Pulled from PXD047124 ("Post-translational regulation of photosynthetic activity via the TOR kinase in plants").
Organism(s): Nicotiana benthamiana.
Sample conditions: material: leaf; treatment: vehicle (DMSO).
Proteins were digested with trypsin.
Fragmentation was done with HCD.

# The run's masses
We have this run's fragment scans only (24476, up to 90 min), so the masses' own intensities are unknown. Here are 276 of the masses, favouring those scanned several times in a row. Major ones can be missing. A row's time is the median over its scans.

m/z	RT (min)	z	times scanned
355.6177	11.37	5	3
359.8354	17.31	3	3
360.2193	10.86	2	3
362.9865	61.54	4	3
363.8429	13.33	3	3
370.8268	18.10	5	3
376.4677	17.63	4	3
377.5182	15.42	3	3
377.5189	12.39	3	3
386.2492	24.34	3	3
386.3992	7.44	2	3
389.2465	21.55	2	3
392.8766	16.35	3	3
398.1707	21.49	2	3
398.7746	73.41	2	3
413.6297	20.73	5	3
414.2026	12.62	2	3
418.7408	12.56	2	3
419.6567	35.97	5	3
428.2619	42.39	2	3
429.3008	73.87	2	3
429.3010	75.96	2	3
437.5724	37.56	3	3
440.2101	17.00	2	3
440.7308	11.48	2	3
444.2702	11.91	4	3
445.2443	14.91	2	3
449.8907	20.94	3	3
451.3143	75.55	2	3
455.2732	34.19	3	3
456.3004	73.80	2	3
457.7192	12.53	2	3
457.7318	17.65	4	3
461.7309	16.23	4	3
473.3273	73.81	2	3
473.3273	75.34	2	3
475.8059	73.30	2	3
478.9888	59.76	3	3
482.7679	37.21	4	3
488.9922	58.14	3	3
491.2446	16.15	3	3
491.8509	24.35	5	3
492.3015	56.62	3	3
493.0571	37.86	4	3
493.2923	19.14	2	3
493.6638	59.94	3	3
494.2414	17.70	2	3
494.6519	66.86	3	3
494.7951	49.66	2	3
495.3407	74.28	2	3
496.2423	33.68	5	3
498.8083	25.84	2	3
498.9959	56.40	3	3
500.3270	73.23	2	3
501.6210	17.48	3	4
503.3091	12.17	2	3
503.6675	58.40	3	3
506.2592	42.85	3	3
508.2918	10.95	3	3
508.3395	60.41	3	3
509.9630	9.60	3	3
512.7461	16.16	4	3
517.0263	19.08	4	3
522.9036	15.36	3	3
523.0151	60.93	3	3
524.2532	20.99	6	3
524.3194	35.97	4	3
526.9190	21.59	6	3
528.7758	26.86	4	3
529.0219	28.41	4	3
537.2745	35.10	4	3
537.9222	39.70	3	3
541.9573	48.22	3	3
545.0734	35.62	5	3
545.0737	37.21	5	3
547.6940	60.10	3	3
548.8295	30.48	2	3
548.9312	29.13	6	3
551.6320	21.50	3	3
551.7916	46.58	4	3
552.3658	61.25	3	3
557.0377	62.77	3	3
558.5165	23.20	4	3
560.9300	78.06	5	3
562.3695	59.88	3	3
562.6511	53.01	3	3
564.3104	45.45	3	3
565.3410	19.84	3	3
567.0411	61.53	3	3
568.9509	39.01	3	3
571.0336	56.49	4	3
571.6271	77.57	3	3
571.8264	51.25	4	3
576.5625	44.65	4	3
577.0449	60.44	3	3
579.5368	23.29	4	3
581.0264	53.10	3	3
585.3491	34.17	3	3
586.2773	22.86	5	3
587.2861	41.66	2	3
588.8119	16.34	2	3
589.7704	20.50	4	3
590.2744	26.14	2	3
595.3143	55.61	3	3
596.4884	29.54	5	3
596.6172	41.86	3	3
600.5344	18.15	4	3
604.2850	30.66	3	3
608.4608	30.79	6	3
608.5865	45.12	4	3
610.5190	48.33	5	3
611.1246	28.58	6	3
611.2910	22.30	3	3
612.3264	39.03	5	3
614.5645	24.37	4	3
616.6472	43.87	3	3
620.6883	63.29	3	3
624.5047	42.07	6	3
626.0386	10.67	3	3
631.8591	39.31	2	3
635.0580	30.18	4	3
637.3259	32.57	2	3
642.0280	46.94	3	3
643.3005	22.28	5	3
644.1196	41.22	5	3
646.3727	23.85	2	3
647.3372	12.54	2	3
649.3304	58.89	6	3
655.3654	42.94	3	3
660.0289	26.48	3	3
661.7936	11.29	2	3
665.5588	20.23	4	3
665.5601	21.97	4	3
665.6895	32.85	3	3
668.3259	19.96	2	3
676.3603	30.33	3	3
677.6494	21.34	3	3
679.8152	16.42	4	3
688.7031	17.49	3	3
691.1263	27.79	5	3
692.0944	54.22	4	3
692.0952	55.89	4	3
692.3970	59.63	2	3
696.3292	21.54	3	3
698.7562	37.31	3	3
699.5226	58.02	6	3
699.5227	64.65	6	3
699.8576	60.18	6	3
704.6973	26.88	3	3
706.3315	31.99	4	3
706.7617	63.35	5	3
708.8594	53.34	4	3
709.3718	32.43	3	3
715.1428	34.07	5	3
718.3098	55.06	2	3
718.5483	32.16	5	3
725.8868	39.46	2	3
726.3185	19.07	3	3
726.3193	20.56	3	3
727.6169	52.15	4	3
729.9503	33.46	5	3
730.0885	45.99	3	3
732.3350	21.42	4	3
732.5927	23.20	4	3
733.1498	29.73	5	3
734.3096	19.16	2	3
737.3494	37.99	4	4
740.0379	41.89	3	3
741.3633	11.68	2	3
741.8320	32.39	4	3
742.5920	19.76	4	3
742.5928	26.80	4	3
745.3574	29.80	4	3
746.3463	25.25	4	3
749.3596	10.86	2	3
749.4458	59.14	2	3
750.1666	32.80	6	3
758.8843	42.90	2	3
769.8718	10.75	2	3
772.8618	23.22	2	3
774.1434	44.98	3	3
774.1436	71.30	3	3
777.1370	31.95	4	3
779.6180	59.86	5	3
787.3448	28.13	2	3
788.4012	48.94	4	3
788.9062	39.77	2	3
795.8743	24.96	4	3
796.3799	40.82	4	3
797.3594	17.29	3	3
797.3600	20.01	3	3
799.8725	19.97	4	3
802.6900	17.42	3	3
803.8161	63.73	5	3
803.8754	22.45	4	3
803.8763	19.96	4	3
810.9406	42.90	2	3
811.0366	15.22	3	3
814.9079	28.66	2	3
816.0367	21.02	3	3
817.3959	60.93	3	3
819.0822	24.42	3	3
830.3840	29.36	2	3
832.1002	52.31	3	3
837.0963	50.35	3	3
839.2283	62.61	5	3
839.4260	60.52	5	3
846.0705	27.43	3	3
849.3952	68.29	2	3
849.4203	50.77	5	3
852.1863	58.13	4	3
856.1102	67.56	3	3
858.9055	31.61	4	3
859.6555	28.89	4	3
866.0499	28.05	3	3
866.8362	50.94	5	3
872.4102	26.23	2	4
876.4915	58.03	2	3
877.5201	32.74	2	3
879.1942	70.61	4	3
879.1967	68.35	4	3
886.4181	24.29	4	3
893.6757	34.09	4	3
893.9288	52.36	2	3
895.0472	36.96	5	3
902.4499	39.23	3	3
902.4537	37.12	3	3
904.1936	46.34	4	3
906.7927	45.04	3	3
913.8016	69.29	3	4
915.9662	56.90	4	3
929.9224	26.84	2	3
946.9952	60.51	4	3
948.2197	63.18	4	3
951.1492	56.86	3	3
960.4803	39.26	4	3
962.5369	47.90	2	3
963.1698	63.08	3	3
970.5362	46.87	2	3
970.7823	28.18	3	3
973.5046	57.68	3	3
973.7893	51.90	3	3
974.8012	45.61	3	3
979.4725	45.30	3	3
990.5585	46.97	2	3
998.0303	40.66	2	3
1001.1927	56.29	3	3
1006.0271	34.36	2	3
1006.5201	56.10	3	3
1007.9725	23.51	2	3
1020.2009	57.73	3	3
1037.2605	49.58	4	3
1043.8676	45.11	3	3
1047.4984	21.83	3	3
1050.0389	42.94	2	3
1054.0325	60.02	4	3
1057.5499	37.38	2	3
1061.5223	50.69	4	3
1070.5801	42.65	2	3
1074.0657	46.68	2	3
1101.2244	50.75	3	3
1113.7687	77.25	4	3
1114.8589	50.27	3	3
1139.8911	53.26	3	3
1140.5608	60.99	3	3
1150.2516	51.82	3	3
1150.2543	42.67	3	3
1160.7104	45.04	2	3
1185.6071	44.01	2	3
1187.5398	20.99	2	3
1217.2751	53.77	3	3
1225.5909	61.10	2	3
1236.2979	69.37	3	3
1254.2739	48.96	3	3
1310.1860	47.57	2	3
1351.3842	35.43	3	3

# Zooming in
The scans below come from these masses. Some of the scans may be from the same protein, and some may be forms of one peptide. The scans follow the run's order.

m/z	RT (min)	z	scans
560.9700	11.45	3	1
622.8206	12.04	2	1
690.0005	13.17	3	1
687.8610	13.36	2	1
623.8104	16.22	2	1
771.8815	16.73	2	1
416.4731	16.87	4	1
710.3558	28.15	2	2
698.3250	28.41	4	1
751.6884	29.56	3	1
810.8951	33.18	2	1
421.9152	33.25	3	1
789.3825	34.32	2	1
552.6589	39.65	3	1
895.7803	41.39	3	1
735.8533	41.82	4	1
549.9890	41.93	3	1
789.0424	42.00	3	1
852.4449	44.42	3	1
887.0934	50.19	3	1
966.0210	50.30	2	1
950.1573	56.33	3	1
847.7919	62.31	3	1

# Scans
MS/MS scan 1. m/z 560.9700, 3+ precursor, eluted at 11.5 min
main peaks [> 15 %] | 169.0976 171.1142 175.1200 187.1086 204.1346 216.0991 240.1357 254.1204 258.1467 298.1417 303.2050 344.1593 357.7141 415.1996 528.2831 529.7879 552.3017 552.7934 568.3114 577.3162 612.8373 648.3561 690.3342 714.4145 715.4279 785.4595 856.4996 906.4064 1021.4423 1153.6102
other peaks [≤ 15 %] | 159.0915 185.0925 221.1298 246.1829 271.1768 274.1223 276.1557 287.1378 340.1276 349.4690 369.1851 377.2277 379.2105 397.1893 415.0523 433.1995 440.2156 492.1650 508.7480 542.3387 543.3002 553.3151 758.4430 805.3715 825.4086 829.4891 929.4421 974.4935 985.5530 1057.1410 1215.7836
Peaks accounted for: 714.4145 = y7 | 357.7141 = y7²⁺ | 785.4595 = y8 | 856.4996 = y9 | 985.5530 = y10 | 1153.6102 = y12 | 577.3162 = y12²⁺ | 612.8373 = y13²⁺ | 648.3561 = y14²⁺ | 171.1142 = b2 | 258.1467 = b3 | 528.2831 = b6 | 825.4086 = b9 | 271.1768 = y3-H2O | 568.3114 = y12-H2O²⁺ | 240.1357 = b3-H2O | 369.1851 = b4-NH3 | 440.2156 = b5-NH3 | 169.0976 = int. AP | 216.0991 = int. SQ | 287.1378 = int. SQA | 298.1417 = int. PAE | 344.1593 = int. GSQA
Call: IGSQAAPAEAAPAKEAAK
Estimated confidence: 0.90
Protein: Elongation factor 1-beta (LOC107759618, A0A1S3WZX1, Nicotiana tabacum)

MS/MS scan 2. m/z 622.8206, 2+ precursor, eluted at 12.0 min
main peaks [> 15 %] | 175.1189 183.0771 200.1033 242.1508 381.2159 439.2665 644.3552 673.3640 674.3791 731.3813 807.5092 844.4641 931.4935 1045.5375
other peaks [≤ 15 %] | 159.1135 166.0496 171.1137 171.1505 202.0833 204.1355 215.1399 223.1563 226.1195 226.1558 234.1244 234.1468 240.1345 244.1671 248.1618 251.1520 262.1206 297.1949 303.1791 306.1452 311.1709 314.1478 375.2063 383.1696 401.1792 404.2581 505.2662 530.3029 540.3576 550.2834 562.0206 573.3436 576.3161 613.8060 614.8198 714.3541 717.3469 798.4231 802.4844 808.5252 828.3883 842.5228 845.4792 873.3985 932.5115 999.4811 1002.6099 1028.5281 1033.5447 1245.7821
Peaks accounted for: 175.1189 = y1 | 303.1791 = y2 | 530.3029 = y4 | 644.3552 = y5 | 731.3813 = y6 | 844.4641 = y7 | 931.4935 = y8 | 1045.5375 = y9 | 200.1033 = b2 | 314.1478 = b3 | 401.1792 = b4 | 714.3541 = y6-NH3 | 1028.5281 = y9-NH3 | 183.0771 = b2-NH3 | 383.1696 = b4-H2O | 613.8060 = parent-H2O²⁺ | 202.0833 = int. NS | 242.1508 = int. IQ
Call: AQNSISNNIQR
Estimated confidence: 0.99
Protein: Probable 3-hydroxyacyl-CoA dehydrogenase B0272.3 (LOC104249790, A0A1U7YKG8, Nicotiana sylvestris)

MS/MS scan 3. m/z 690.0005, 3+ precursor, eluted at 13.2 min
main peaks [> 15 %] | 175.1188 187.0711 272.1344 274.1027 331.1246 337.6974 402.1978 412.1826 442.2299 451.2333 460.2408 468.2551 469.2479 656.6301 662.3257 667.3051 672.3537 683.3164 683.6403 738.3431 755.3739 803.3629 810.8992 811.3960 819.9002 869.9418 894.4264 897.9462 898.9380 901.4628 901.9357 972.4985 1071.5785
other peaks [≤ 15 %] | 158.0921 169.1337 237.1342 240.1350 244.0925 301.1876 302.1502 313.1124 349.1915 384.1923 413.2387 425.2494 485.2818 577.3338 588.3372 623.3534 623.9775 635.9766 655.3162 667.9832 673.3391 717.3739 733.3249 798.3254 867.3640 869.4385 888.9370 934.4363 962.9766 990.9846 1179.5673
Peaks accounted for: 460.2408 = y4 | 588.3372 = y5 | 717.3739 = y6 | 901.4628 = y8 | 451.2333 = y8²⁺ | 972.4985 = y9 | 1071.5785 = y10 | 662.3257 = y12²⁺ | 755.3739 = y14²⁺ | 819.9002 = y15²⁺ | 869.4385 = y16²⁺ | 897.9462 = y17²⁺ | 990.9846 = y19²⁺ | 274.1027 = b3 | 331.1246 = b4 | 442.2299 = y4-H2O | 810.8992 = y15-H2O²⁺ | 811.3960 = y15-NH3²⁺ | 888.9370 = y17-H2O²⁺ | 313.1124 = b4-H2O | 412.1826 = b5-H2O | 667.3051 = b14-H2O²⁺ | 187.0711 = int. GE | 237.1342 = int. HV | 244.0925 = int. GEG | 869.9418 = y16²⁺ iso1
Call: SGEGVESVDHVAPSEKPSEK
Estimated confidence: 0.99
Protein: dihydrolipoyllysine-residue succinyltransferase (LOC104248227, A0A1U7YF62, Nicotiana sylvestris)

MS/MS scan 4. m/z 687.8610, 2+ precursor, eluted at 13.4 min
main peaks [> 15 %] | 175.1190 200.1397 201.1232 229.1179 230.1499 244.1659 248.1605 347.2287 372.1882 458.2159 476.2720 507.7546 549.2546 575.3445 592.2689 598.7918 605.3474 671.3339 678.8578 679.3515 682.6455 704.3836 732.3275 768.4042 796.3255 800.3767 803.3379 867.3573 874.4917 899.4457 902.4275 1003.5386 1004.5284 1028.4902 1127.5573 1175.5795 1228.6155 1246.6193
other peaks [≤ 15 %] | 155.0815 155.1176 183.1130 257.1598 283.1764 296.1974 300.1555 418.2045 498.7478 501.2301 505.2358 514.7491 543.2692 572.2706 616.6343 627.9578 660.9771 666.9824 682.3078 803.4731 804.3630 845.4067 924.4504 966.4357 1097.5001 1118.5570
Peaks accounted for: 248.1605 = y2 | 347.2287 = y3 | 476.2720 = y4 | 575.3445 = y5 | 704.3836 = y6 | 874.4917 = y8 | 1003.5386 = y9 | 1118.5570 = y10 | 1175.5795 = y11 | 1246.6193 = y12 | 200.1397 = b2 | 257.1598 = b3 | 372.1882 = b4 | 501.2301 = b5 | 572.2706 = b6 | 671.3339 = b7 | 800.3767 = b8 | 899.4457 = b9 | 1028.4902 = b10 | 514.7491 = b10²⁺ | 1127.5573 = b11 | 1228.6155 = b12 | 230.1499 = y2-H2O | 183.1130 = b2-NH3 | 678.8578 = parent-H2O²⁺ | 679.3515 = parent-NH3²⁺ | 201.1232 = int. VT | 229.1179 = int. VE | 300.1555 = int. EAV
Call: KAGDEAVEVEVTK
Estimated confidence: 0.99
Protein: H/ACA ribonucleoprotein complex subunit 4-like (LOC107814582, A0A1S4C2X0, Nicotiana tabacum)

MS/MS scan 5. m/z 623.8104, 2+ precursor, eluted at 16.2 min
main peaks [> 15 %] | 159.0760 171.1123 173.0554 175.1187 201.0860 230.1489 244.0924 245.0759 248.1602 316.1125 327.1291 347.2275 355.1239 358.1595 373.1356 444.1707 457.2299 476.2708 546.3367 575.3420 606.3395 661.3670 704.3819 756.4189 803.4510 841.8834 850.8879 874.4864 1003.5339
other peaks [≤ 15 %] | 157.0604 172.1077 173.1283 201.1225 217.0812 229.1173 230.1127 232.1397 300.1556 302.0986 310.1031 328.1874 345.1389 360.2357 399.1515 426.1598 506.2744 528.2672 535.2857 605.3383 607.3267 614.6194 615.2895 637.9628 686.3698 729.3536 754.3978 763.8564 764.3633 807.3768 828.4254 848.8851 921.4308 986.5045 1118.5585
Compared with scan 4, the neutral mass is about 128.10 Da lighter. Recurring here: that scan's y2, y3, y4, y5, y6, y8, y9 and y10. Moved by the same mass: that scan's b4 to 244.0924 (b3 here), b5 to 373.1356 (b4 here), b6 to 444.1707 (b5 here).
Peaks accounted for: 248.1602 = y2 | 347.2275 = y3 | 476.2708 = y4 | 575.3420 = y5 | 704.3819 = y6 | 803.4510 = y7 | 874.4864 = y8 | 1003.5339 = y9 | 1118.5585 = y10 | 244.0924 = b3 | 373.1356 = b4 | 444.1707 = b5 | 230.1489 = y2-H2O | 686.3698 = y6-H2O | 986.5045 = y9-NH3 | 355.1239 = b4-H2O | 426.1598 = b5-H2O | 345.1389 = a4 | 171.1123 = int. AV | 173.0554 = int. GD | 173.1283 = int. VT-CO | 201.0860 = int. EA | 201.1225 = int. VT | 217.0812 = int. DE-CO | 229.1173 = int. VE | 245.0759 = int. DE | 300.1556 = int. EAV | 302.0986 = int. GDE | 316.1125 = int. DEA | 328.1874 = int. VEV | 358.1595 = int. EVE | 457.2299 = int. VEVE
Call: AGDEAVEVEVTK
Estimated confidence: 0.99
Protein: H/ACA ribonucleoprotein complex subunit 4-like (LOC107814582, A0A1S4C2X0, Nicotiana tabacum)

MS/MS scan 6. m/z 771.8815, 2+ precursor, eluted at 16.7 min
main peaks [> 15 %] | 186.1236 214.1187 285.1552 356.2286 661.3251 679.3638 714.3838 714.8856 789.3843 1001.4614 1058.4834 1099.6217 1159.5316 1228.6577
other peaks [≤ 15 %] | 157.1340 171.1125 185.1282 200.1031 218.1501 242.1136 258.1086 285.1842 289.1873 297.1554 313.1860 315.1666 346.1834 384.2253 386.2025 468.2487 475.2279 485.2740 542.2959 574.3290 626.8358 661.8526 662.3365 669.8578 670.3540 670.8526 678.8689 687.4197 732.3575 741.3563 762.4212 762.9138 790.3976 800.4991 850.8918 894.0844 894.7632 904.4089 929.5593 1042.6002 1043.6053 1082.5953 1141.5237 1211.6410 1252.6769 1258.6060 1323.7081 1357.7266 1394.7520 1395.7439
Peaks accounted for: 346.1834 = y4 | 475.2279 = y5 | 661.3251 = y7 | 732.3575 = y8 | 789.3843 = y9 | 904.4089 = y10 | 1001.4614 = y11 | 1058.4834 = y12 | 1159.5316 = y13 | 1258.6060 = y14 | 171.1125 = b2 | 285.1552 = b3 | 384.2253 = b4 | 485.2740 = b5 | 542.2959 = b6 | 1141.5237 = y13-H2O | 468.2487 = b5-NH3 | 356.2286 = a4 | 186.1236 = int. VN-CO | 214.1187 = int. VN | 297.1554 = int. NVT-H2O | 313.1860 = int. VNV | 315.1666 = int. NVT
Call: AVNVTGPDGASVQ[+0.9840]GGGR
Estimated confidence: 0.98
Protein: a variant or close relative of Glycine-rich protein 2 (GRP-2, P27484, Nicotiana sylvestris)

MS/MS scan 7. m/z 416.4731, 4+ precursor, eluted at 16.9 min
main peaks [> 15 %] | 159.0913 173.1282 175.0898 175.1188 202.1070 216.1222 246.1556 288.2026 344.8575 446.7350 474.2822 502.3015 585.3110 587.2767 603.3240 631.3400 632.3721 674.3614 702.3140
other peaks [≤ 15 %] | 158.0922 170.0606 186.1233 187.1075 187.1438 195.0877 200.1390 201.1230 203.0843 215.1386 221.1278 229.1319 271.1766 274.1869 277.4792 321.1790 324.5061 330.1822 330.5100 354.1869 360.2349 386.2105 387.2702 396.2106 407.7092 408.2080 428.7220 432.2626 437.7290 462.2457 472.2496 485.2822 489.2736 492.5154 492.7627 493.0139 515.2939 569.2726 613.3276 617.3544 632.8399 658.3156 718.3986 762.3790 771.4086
Peaks accounted for: 175.1188 = y1 | 288.2026 = y2 | 474.2822 = y3 | 603.3240 = y4 | 674.3614 = y5 | 771.4086 = y6 | 386.2105 = y6²⁺ | 195.0877 = b2 | 396.2106 = b7²⁺ | 446.7350 = b8²⁺ | 330.5100 = b9³⁺ | 354.1869 = b10³⁺ | 158.0922 = y1-NH3 | 271.1766 = y2-NH3 | 229.1319 = y3-NH3²⁺ | 585.3110 = y4-H2O | 202.1070 = b4-NH3²⁺ | 437.7290 = b8-H2O²⁺ | 159.0913 = imm W
Call: HGKPNEKTPAEWLR
Estimated confidence: 0.99
Protein: H/ACA ribonucleoprotein complex subunit 4-like (LOC107814582, A0A1S4C2X0, Nicotiana tabacum)

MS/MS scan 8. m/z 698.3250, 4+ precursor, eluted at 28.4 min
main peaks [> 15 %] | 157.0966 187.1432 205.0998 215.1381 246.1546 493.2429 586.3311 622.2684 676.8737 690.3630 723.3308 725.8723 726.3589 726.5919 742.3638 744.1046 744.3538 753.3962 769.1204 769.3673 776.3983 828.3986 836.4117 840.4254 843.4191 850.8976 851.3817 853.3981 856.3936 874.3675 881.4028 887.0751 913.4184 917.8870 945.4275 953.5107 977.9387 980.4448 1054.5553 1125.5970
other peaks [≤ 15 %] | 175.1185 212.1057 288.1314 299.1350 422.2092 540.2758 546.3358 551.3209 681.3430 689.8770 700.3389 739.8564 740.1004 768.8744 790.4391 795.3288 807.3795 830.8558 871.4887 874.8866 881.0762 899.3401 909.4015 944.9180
Peaks accounted for: 493.2429 = y4 | 723.3308 = y6 | 836.4117 = y7 | 917.8870 = y16²⁺ | 853.3981 = y23³⁺ | 742.3638 = b7 | 843.4191 = b8 | 422.2092 = b8²⁺ | 856.3936 = b16²⁺ | 913.4184 = b17²⁺ | 977.9387 = b18²⁺ | 205.0998 = a2
Call: TMGRPAQTLAATHMEDNELTESMQK
Estimated confidence: 0.90
Protein: Uncharacterized protein LOC107827682 isoform X1 (LOC107827682, A0AC58SR09, Nicotiana tabacum)

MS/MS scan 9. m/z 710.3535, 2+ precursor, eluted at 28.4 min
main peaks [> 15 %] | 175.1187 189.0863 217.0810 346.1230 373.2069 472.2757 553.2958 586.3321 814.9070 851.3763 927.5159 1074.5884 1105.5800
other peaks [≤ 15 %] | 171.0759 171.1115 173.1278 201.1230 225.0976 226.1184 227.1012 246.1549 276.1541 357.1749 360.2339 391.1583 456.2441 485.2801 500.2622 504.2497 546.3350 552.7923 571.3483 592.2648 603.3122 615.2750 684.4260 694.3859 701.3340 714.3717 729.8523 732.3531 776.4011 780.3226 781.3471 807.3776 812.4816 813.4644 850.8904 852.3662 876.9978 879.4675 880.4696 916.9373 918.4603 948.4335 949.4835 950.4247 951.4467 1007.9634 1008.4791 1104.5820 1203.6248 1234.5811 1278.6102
Peaks accounted for: 276.1541 = y2 | 373.2069 = y3 | 472.2757 = y4 | 571.3483 = y5 | 684.4260 = y6 | 812.4816 = y7 | 927.5159 = y8 | 1074.5884 = y9 | 1203.6248 = y10 | 217.0810 = b2 | 346.1230 = b3 | 948.4335 = b8 | 189.0863 = a2 | 357.1749 = int. DQL | 391.1583 = int. FDQ | 456.2441 = int. DQLV
Call: SEEFDQLVVPEK
Estimated confidence: 0.99
Protein: fumarate hydratase (LOC104227687, A0A1U7WUB3, Nicotiana sylvestris)

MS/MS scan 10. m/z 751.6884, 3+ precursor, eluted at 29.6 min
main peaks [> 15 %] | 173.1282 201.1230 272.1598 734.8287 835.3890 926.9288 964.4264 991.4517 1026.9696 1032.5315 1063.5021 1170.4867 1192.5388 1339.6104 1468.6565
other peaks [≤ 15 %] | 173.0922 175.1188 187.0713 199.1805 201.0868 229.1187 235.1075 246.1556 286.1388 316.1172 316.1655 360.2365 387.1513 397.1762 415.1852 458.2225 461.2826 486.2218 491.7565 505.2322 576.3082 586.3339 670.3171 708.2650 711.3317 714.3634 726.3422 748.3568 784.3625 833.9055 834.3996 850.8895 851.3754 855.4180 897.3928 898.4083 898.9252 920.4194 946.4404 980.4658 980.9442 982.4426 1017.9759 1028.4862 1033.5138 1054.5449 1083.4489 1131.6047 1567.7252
Peaks accounted for: 461.2826 = y4 | 576.3082 = y5 | 748.3568 = y7 | 835.3890 = y8 | 964.4264 = y9 | 1063.5021 = y10 | 1192.5388 = y11 | 1339.6104 = y12 | 1468.6565 = y13 | 734.8287 = y13²⁺ | 1567.7252 = y14 | 784.3625 = y14²⁺ | 833.9055 = y15²⁺ | 926.9288 = y17²⁺ | 991.4517 = y18²⁺ | 1026.9696 = y19²⁺ | 201.1230 = b2 | 272.1598 = b3 | 458.2225 = b5 | 982.4426 = y18-H2O²⁺ | 173.1282 = a2 | 173.0922 = int. AE-CO | 187.0713 = int. EG | 201.0868 = int. AE | 229.1187 = int. EV | 286.1388 = int. GEV | 387.1513 = int. AEGE | 505.2322 = int. VEFE | 834.3996 = y15²⁺ iso1
Call: SLAEGEVVEFEVESGDDGRTK
Estimated confidence: 0.99
Protein: a variant or close relative of Glycine-rich protein 2 (GRP-2, P27484, Nicotiana sylvestris)

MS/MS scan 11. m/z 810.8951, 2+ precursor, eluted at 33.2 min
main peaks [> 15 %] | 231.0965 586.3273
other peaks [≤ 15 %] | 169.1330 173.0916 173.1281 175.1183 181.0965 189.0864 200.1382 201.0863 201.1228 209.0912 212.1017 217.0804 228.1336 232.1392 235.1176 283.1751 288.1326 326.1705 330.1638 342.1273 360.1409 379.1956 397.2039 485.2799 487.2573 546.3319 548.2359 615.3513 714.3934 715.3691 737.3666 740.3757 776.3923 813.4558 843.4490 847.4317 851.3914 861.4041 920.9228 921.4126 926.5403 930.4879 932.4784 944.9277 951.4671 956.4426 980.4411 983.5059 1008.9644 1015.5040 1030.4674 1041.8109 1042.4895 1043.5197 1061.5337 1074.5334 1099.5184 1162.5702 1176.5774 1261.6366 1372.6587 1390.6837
Peaks accounted for: 231.0965 = y2 | 360.1409 = y3 | 217.0804 = b2 | 330.1638 = b3 | 548.2359 = b5 | 1015.5040 = b9 | 1162.5702 = b10 | 1261.6366 = b11 | 1390.6837 = b12 | 342.1273 = y3-H2O | 1372.6587 = b12-H2O | 189.0864 = a2 | 326.1705 = int. VEP
Call: SEIMSKPELFVEPD
Estimated confidence: 0.99
Protein: Uncharacterized protein LOC107827682 isoform X1 (LOC107827682, A0AC58SR09, Nicotiana tabacum)

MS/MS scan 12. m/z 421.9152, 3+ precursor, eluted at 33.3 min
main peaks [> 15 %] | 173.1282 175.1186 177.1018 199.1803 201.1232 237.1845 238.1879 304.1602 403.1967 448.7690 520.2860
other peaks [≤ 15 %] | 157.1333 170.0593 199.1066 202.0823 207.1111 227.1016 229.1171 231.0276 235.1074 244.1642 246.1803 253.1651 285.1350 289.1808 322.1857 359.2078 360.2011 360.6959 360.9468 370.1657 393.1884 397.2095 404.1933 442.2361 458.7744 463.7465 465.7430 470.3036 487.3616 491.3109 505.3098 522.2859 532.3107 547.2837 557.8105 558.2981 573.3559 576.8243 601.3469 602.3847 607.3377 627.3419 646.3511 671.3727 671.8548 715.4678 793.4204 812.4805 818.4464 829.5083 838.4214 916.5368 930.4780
Peaks accounted for: 246.1803 = y2 | 487.3616 = y4 | 602.3847 = y5 | 715.4678 = y6 | 829.5083 = y7 | 916.5368 = y8 | 458.7744 = y8²⁺ | 532.3107 = y9²⁺ | 201.1232 = b2 | 812.4805 = y7-NH3 | 173.1282 = a2
Call: SLFSNLDKIVK
Estimated confidence: 0.99
Protein: Probable 3-hydroxyacyl-CoA dehydrogenase B0272.3 (LOC104249790, A0A1U7YKG8, Nicotiana sylvestris)

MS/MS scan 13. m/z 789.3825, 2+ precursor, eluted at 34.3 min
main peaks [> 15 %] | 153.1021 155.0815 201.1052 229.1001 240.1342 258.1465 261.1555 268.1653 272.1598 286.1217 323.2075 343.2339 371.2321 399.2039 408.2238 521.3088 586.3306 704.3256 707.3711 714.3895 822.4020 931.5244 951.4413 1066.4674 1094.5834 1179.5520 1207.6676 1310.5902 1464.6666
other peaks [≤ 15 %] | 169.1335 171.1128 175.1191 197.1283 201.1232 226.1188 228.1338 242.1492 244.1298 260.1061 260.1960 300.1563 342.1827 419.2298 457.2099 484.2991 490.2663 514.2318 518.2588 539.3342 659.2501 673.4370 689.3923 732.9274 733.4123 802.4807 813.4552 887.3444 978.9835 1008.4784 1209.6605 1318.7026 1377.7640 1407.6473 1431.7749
Peaks accounted for: 261.1555 = y2 | 408.2238 = y3 | 521.3088 = y4 | 707.3711 = y6 | 822.4020 = y7 | 951.4413 = y8 | 1066.4674 = y9 | 1179.5520 = y10 | 1310.5902 = y11 | 1407.6473 = y12 | 704.3256 = y12²⁺ | 1464.6666 = y13 | 171.1128 = b2 | 268.1653 = b3 | 399.2039 = b4 | 244.1298 = y2-NH3 | 153.1021 = b2-H2O | 155.0815 = int. GP | 201.1052 = int. PM-CO | 229.1001 = int. PM | 286.1217 = int. GPM | 300.1563 = int. GEL | 342.1827 = int. PML | 457.2099 = int. PMLD
Call: IGPMLDEDGELFNK
Estimated confidence: 0.99
Protein: Uncharacterized protein LOC107827682 isoform X1 (LOC107827682, A0AC58SR09, Nicotiana tabacum)

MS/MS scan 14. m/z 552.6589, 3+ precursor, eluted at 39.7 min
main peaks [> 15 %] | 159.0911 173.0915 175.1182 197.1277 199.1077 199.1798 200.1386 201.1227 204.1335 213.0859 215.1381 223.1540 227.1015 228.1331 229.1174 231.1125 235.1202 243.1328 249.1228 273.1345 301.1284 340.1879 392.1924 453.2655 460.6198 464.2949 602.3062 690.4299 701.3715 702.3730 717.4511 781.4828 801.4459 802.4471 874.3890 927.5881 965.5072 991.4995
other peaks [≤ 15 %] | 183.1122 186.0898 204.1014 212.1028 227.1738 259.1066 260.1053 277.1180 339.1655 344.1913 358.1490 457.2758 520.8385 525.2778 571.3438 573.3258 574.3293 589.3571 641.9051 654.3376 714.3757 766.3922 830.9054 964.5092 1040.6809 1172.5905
Peaks accounted for: 589.3571 = y5 | 717.4511 = y6 | 927.5881 = y8 | 464.2949 = y8²⁺ | 1040.6809 = y9 | 520.8385 = y9²⁺ | 641.9051 = y11²⁺ | 690.4299 = y12²⁺ | 460.6198 = y12³⁺ | 277.1180 = b2 | 571.3438 = y5-H2O | 259.1066 = b2-H2O | 249.1228 = a2
Call: EFPELLPIKESLIK
Estimated confidence: 0.90
Protein: UDP-glucose 4,6-dehydratase (LOC104232298, A0A1U7X275, Nicotiana sylvestris)

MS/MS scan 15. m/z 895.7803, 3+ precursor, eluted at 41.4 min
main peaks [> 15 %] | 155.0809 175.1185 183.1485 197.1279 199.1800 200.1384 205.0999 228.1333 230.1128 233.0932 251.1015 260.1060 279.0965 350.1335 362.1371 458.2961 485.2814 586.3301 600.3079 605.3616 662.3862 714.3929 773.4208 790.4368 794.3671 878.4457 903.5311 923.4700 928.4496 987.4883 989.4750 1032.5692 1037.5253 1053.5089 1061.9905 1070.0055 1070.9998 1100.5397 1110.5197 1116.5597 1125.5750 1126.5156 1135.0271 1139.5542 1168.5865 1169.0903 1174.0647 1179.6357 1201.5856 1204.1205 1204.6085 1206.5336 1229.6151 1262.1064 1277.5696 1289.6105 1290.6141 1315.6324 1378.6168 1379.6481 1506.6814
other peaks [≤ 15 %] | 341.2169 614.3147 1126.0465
Peaks accounted for: 458.2961 = y4 | 605.3616 = y5 | 662.3862 = y6 | 790.4368 = y7 | 903.5311 = y8 | 1032.5692 = y9 | 1179.6357 = y10 | 1168.5865 = y21²⁺ | 1204.1205 = y22²⁺ | 279.0965 = b2 | 350.1335 = b3 | 1206.5336 = b11 | 1277.5696 = b12 | 1378.6168 = b13 | 1506.6814 = b14 | 773.4208 = y7-NH3 | 1116.5597 = y20-NH3²⁺ | 251.1015 = a2 | 1169.0903 = y21²⁺ iso1
Call: YDASDEANRALATQFELQGFPTIK
Estimated confidence: 0.99
Protein: Protein disulfide-isomerase (PDI2, A0A9E7VCB0, Nicotiana benthamiana)

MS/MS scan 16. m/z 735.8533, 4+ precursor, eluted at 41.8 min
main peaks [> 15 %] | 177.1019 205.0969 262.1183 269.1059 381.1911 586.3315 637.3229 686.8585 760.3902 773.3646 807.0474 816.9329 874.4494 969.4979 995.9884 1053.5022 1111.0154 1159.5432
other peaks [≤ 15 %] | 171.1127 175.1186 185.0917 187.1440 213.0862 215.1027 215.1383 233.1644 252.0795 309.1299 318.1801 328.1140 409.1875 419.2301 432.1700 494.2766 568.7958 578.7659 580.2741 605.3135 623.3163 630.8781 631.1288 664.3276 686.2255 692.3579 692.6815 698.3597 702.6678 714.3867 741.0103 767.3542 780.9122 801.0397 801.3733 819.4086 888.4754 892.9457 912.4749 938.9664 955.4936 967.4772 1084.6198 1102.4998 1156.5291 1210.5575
Peaks accounted for: 175.1186 = y1 | 568.7958 = y10²⁺ | 637.3229 = y11²⁺ | 686.8585 = y12²⁺ | 760.3902 = y13²⁺ | 816.9329 = y14²⁺ | 874.4494 = y15²⁺ | 938.9664 = y16²⁺ | 967.4772 = y17²⁺ | 995.9884 = y18²⁺ | 664.3276 = y18³⁺ | 1053.5022 = y19²⁺ | 702.6678 = y19³⁺ | 1111.0154 = y20²⁺ | 741.0103 = y20³⁺ | 1159.5432 = y21²⁺ | 773.3646 = y21³⁺ | 807.0474 = y22³⁺ | 205.0969 = b2 | 262.1183 = b3 | 409.1875 = b4 | 623.3163 = b6 | 1102.4998 = y20-NH3²⁺ | 605.3135 = b6-H2O | 177.1019 = a2 | 381.1911 = a4 | 171.1127 = int. GI | 185.0917 = int. PD-CO | 187.1440 = int. IT-CO | 213.0862 = int. PD | 215.1383 = int. IT | 318.1801 = int. GFI | 328.1140 = int. PDD | 419.2301 = int. GFIT
Call: GFGFITPDDGGEDLFVHQSGIRSEGFR
Estimated confidence: 0.99
Protein: Glycine-rich protein 2 (GRP-2, P27484, Nicotiana sylvestris)

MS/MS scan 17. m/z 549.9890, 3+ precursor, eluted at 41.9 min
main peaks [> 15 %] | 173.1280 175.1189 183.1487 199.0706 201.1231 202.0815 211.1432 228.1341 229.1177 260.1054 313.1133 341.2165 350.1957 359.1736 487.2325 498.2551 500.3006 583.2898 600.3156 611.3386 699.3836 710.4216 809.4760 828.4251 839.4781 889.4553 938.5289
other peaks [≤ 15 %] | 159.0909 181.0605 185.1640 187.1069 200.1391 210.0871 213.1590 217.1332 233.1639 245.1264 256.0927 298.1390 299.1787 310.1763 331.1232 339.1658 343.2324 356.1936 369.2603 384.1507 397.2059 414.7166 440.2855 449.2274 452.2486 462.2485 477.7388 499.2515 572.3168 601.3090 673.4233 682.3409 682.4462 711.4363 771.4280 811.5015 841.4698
Peaks accounted for: 310.1763 = y2 | 397.2059 = y3 | 498.2551 = y4 | 611.3386 = y5 | 809.4760 = y7 | 938.5289 = y8 | 369.2603 = b3 | 500.3006 = b4 | 299.1787 = b5²⁺ | 839.4781 = b7
Call: RVIMPLEVVLTSYK
Estimated confidence: 0.99
Protein: H/ACA ribonucleoprotein complex subunit 4-like (LOC107814582, A0A1S4C2X0, Nicotiana tabacum)

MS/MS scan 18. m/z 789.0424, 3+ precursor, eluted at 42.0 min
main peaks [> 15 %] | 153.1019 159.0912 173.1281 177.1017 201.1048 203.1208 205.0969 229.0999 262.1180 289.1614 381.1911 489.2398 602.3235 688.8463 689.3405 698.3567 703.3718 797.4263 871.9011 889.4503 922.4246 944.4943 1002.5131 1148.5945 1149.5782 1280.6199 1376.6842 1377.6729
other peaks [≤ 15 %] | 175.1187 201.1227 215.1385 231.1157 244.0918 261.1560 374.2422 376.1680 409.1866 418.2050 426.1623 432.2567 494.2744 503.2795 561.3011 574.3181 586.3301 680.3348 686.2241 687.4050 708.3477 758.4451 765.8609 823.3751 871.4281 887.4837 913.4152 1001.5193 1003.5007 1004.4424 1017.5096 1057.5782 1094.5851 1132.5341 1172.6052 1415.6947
Compared with scan 16, this peptide measures about 575.28 Da lighter. Recurring here: scan 16's b2, b3, b4 and y1. Shifted by that mass, divided by the ion's charge: that scan's y18²⁺ to 708.3477 (y13²⁺ here), y19²⁺ to 765.8609 (y14²⁺ here), y20²⁺ to 823.3751 (y15²⁺ here), y21²⁺ to 871.9011 (y16²⁺ here).
Peaks accounted for: 175.1187 = y1 | 432.2567 = y4 | 561.3011 = y5 | 698.3567 = y6 | 797.4263 = y7 | 944.4943 = y8 | 1057.5782 = y9 | 1172.6052 = y10 | 1415.6947 = y13 | 708.3477 = y13²⁺ | 765.8609 = y14²⁺ | 823.3751 = y15²⁺ | 871.9011 = y16²⁺ | 922.4246 = y17²⁺ | 205.0969 = b2 | 262.1180 = b3 | 409.1866 = b4 | 913.4152 = y17-H2O²⁺ | 177.1017 = a2 | 381.1911 = a4 | 244.0918 = int. GGE
Call: GFGFITPDDGGEDLFVHQ[+0.9840]SGIR
Estimated confidence: 0.99
Protein: Glycine-rich protein 2 (GRP-2, P27484, Nicotiana sylvestris)

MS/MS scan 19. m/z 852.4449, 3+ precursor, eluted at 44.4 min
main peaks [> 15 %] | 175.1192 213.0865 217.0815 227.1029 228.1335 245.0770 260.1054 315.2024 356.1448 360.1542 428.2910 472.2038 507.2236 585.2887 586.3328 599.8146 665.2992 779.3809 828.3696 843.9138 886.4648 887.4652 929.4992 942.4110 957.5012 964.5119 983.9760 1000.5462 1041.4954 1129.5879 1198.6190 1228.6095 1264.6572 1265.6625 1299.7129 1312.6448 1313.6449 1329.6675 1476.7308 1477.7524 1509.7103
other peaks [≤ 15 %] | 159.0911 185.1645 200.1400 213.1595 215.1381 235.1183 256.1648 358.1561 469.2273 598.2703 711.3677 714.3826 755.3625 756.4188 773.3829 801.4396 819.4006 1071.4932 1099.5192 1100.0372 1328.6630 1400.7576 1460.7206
Peaks accounted for: 315.2024 = y3 | 428.2910 = y4 | 756.4188 = y7 | 887.4652 = y8 | 1000.5462 = y9 | 1129.5879 = y10 | 773.3829 = b7 | 886.4648 = b8 | 957.5012 = b9 | 1312.6448 = b12 | 200.1400 = y2-H2O | 755.3625 = b7-H2O | 929.4992 = a9 | 356.1448 = int. PEE | 469.2273 = int. PEEL | 598.2703 = int. PEELE | 1313.6449 = b12 iso1
Call: SDRVDVTLAPEELELMDNVLPAK at M+1
Estimated confidence: 0.90
Protein: Splicing factor 3B subunit 2 (LOC104229462, A0A1U7X0L3, Nicotiana sylvestris)

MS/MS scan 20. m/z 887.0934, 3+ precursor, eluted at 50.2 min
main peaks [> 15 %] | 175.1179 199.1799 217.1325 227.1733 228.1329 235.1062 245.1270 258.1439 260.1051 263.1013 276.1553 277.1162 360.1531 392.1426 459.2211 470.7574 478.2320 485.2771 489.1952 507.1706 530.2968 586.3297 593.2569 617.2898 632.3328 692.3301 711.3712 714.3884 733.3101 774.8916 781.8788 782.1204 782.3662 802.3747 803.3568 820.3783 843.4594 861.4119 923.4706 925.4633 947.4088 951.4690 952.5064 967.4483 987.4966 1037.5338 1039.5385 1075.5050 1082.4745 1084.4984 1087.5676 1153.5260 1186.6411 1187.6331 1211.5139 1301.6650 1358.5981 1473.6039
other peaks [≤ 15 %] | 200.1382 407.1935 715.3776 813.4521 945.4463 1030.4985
Peaks accounted for: 276.1553 = y2 | 407.1935 = y3 | 478.2320 = y4 | 593.2569 = y5 | 692.3301 = y6 | 820.3783 = y7 | 967.4483 = y8 | 1082.4745 = y9 | 1211.5139 = y10 | 1358.5981 = y11 | 1473.6039 = y12 | 227.1733 = b2 | 843.4594 = b7 | 470.7574 = b8²⁺ | 1087.5676 = b9 | 1186.6411 = b10 | 1301.6650 = b11 | 258.1439 = y2-H2O | 802.3747 = y7-H2O | 803.3568 = y7-NH3 | 923.4706 = b8-NH3 | 199.1799 = a2 | 200.1382 = int. QV-CO | 217.1325 = int. PF-CO | 228.1329 = int. QV | 235.1062 = int. FD-CO | 245.1270 = int. PF | 263.1013 = int. FD | 277.1162 = int. FE | 360.1531 = int. PFD | 392.1426 = int. FDE | 459.2211 = int. PFVD | 489.1952 = int. PFDE | 507.1706 = int. DFED | 733.3101 = int. PFDEPF
Call: LLKPFDEPFVDFEDFQVDAMEK
Estimated confidence: 0.99
Protein: Protein disulfide-isomerase (PDI2, A0A9E7VCB0, Nicotiana benthamiana)

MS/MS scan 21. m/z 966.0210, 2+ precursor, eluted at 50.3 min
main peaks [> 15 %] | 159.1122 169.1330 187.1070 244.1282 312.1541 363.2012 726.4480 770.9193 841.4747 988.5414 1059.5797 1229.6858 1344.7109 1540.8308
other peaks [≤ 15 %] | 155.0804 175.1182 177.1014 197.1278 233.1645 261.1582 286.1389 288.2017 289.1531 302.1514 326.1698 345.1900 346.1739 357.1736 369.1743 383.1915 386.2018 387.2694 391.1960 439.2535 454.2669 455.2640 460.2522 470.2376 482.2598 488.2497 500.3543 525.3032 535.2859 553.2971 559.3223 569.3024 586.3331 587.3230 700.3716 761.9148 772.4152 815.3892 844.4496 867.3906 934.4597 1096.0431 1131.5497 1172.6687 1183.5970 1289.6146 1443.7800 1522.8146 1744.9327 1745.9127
Peaks accounted for: 175.1182 = y1 | 288.2017 = y2 | 387.2694 = y3 | 500.3543 = y4 | 726.4480 = y6 | 841.4747 = y7 | 988.5414 = y8 | 1059.5797 = y9 | 1172.6687 = y10 | 1229.6858 = y11 | 1344.7109 = y12 | 1443.7800 = y13 | 1540.8308 = y14 | 770.9193 = y14²⁺ | 844.4496 = y15²⁺ | 1744.9327 = y16 | 187.1070 = b2 | 244.1282 = b3 | 391.1960 = b4 | 488.2497 = b5 | 1522.8146 = y14-H2O | 761.9148 = y14-H2O²⁺ | 470.2376 = b5-H2O | 569.3024 = b6-H2O | 159.1122 = a2 | 363.2012 = a4 | 460.2522 = a5 | 169.1330 = int. PV-CO | 197.1278 = int. PV | 286.1389 = int. DGL | 302.1514 = int. GFP | 312.1541 = int. PVD | 357.1736 = int. DGLA | 369.1743 = int. PVDG | 439.2535 = int. PELV | 482.2598 = int. PVDGL | 553.2971 = int. PVDGLA
Call: SVGFPVDGLAFDPELVIR
Estimated confidence: 0.99
Protein: Uncharacterized protein LOC107827682 isoform X1 (LOC107827682, A0AC58SR09, Nicotiana tabacum)

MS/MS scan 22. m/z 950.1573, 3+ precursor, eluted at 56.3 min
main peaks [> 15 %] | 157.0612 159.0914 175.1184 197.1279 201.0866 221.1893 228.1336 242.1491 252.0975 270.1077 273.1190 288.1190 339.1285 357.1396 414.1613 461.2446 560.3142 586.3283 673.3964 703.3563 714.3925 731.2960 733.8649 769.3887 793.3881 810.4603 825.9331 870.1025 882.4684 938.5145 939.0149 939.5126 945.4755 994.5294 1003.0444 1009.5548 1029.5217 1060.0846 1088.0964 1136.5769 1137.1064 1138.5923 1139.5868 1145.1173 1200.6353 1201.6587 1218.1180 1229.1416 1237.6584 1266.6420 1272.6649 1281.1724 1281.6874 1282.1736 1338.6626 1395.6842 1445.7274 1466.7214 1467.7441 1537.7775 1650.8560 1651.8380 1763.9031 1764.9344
Peaks accounted for: 175.1184 = y1 | 461.2446 = y4 | 560.3142 = y5 | 673.3964 = y6 | 810.4603 = y7 | 938.5145 = y8 | 1009.5548 = y9 | 1138.5923 = y10 | 1266.6420 = y11 | 1395.6842 = y12 | 1466.7214 = y13 | 733.8649 = y13²⁺ | 1537.7775 = y14 | 769.3887 = y14²⁺ | 1650.8560 = y15 | 825.9331 = y15²⁺ | 882.4684 = y16²⁺ | 939.0149 = y17²⁺ | 1003.0444 = y18²⁺ | 1088.0964 = y20²⁺ | 1145.1173 = y21²⁺ | 1237.6584 = y23²⁺ | 1281.1724 = y24²⁺ | 201.0866 = b2 | 288.1190 = b3 | 731.2960 = b8 | 994.5294 = y18-NH3²⁺ | 1200.6353 = y22-NH3²⁺ | 1229.1416 = y23-NH3²⁺ | 1272.6649 = y24-NH3²⁺ | 270.1077 = b3-H2O | 357.1396 = b4-H2O | 414.1613 = b5-H2O | 242.1491 = int. IQ | 273.1190 = int. SGQ | 939.5126 = y17²⁺ iso1 | 1139.5868 = y10 iso1
Call: [+42.0106]-ASSSGQNGIQLLLAAEQEAQHIVNTAR
Estimated confidence: 0.99
Protein: V-type proton ATPase subunit G (LOC104223321, A0A1U7VZ49, Nicotiana sylvestris)

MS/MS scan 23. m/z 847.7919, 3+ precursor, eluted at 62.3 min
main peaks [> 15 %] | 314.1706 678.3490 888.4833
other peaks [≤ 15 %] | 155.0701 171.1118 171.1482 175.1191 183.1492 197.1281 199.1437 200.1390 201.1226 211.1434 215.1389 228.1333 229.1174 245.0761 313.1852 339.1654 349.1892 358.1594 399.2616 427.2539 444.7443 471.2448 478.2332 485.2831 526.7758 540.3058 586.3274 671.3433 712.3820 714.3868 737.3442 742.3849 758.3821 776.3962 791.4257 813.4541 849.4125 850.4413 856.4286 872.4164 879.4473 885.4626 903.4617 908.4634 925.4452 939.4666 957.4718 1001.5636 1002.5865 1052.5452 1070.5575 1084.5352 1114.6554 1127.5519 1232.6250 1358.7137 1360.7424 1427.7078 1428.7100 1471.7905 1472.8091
Peaks accounted for: 349.1892 = y3 | 478.2332 = y4 | 678.3490 = y6 | 791.4257 = y7 | 888.4833 = y8 | 444.7443 = y8²⁺ | 1001.5636 = y9 | 1114.6554 = y10 | 1358.7137 = y12 | 1471.7905 = y13 | 199.1437 = b2 | 314.1706 = b3 | 427.2539 = b4 | 856.4286 = b8 | 957.4718 = b9 | 1070.5575 = b10 | 1427.7078 = b13 | 200.1390 = y2-H2O | 201.1226 = y2-NH3 | 671.3433 = y12-NH3²⁺ | 939.4666 = b9-H2O | 1052.5452 = b10-H2O | 171.1482 = a2 | 399.2616 = a4 | 183.1492 = int. IP-CO | 197.1281 = int. TI-H2O | 211.1434 = int. IP | 215.1389 = int. TI | 229.1174 = int. DI | 245.0761 = int. DE | 358.1594 = int. LDE | 471.2448 = int. ILDE | 540.3058 = int. PISLE | 1428.7100 = b13 iso1
Call: VVDIPNSMTILDELLPISLEMAK
Estimated confidence: 0.99
Protein: UDP-glucose 4,6-dehydratase (LOC104232298, A0A1U7X275, Nicotiana sylvestris) (or a close relative)

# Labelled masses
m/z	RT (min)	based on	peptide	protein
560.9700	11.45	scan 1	IGSQAAPAEAAPAKEAAK	Elongation factor 1-beta (A0A1S3WZX1)
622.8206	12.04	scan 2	AQNSISNNIQR	Probable 3-hydroxyacyl-CoA dehydrogenase B0272.3 (A0A1U7YKG8)
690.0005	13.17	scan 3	SGEGVESVDHVAPSEKPSEK	dihydrolipoyllysine-residue succinyltransferase (A0A1U7YF62)
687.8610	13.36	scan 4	KAGDEAVEVEVTK	H/ACA ribonucleoprotein complex subunit 4-like (A0A1S4C2X0)
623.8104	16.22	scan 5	AGDEAVEVEVTK	H/ACA ribonucleoprotein complex subunit 4-like (A0A1S4C2X0)
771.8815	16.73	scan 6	AVNVTGPDGASVQ[+0.9840]GGGR	a variant or close relative of GRP-2
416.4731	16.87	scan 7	HGKPNEKTPAEWLR	H/ACA ribonucleoprotein complex subunit 4-like (A0A1S4C2X0)
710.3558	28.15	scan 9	SEEFDQLVVPEK	fumarate hydratase (A0A1U7WUB3)
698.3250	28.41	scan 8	TMGRPAQTLAATHMEDNELTESMQK	Uncharacterized protein LOC107827682 isoform X1 (A0AC58SR09)
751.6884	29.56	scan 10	SLAEGEVVEFEVESGDDGRTK	a variant or close relative of GRP-2
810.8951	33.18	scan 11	SEIMSKPELFVEPD	Uncharacterized protein LOC107827682 isoform X1 (A0AC58SR09)
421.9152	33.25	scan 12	SLFSNLDKIVK	Probable 3-hydroxyacyl-CoA dehydrogenase B0272.3 (A0A1U7YKG8)
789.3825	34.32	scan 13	IGPMLDEDGELFNK	Uncharacterized protein LOC107827682 isoform X1 (A0AC58SR09)
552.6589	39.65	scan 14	EFPELLPIKESLIK	UDP-glucose 4,6-dehydratase (A0A1U7X275)
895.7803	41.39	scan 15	YDASDEANRALATQFELQGFPTIK	PDI2
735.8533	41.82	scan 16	GFGFITPDDGGEDLFVHQSGIRSEGFR	GRP-2
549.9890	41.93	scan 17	RVIMPLEVVLTSYK	H/ACA ribonucleoprotein complex subunit 4-like (A0A1S4C2X0)
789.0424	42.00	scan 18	GFGFITPDDGGEDLFVHQ[+0.9840]SGIR	GRP-2
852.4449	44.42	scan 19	SDRVDVTLAPEELELMDNVLPAK at M+1	Splicing factor 3B subunit 2 (A0A1U7X0L3)
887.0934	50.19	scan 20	LLKPFDEPFVDFEDFQVDAMEK	PDI2
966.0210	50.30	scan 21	SVGFPVDGLAFDPELVIR	Uncharacterized protein LOC107827682 isoform X1 (A0AC58SR09)
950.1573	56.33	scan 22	[+42.0106]-ASSSGQNGIQLLLAAEQEAQHIVNTAR	V-type proton ATPase subunit G (A0A1U7VZ49)
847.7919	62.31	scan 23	VVDIPNSMTILDELLPISLEMAK	UDP-glucose 4,6-dehydratase (A0A1U7X275) (or a close relative)

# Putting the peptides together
- Scans 2 and 12: 2 peptides of Probable 3-hydroxyacyl-CoA dehydrogenase B0272.3 (LOC104249790, A0A1U7YKG8, Nicotiana sylvestris). These scans cover residues 43-53 and 100-110 of its 296 residues.
- Scans 4, 5, 7 and 17: 4 peptides of H/ACA ribonucleoprotein complex subunit 4-like (LOC107814582, A0A1S4C2X0, Nicotiana tabacum). These scans cover residues 290-303, 407-420 and 500-512 of its 601 residues.
- Scans 6, 10, 16 and 18: 4 peptides of Glycine-rich protein 2 (GRP-2, P27484, Nicotiana sylvestris) or of its close relatives.
- Scans 8, 11, 13 and 21: 4 peptides of Uncharacterized protein LOC107827682 isoform X1 (LOC107827682, A0AC58SR09, Nicotiana tabacum). These scans cover residues 192-209, 319-332, 513-537 and 549-562 of its 626 residues.
- Scans 14 and 23: 2 peptides of UDP-glucose 4,6-dehydratase (LOC104232298, A0A1U7X275, Nicotiana sylvestris). These scans cover residues 565-587 and 650-663 of its 674 residues. 1 of the peptides could also come from a close relative.
- Scans 15 and 20: 2 peptides of Protein disulfide-isomerase (PDI2, A0A9E7VCB0, Nicotiana benthamiana). These scans cover residues 87-110 and 213-234 of its 496 residues.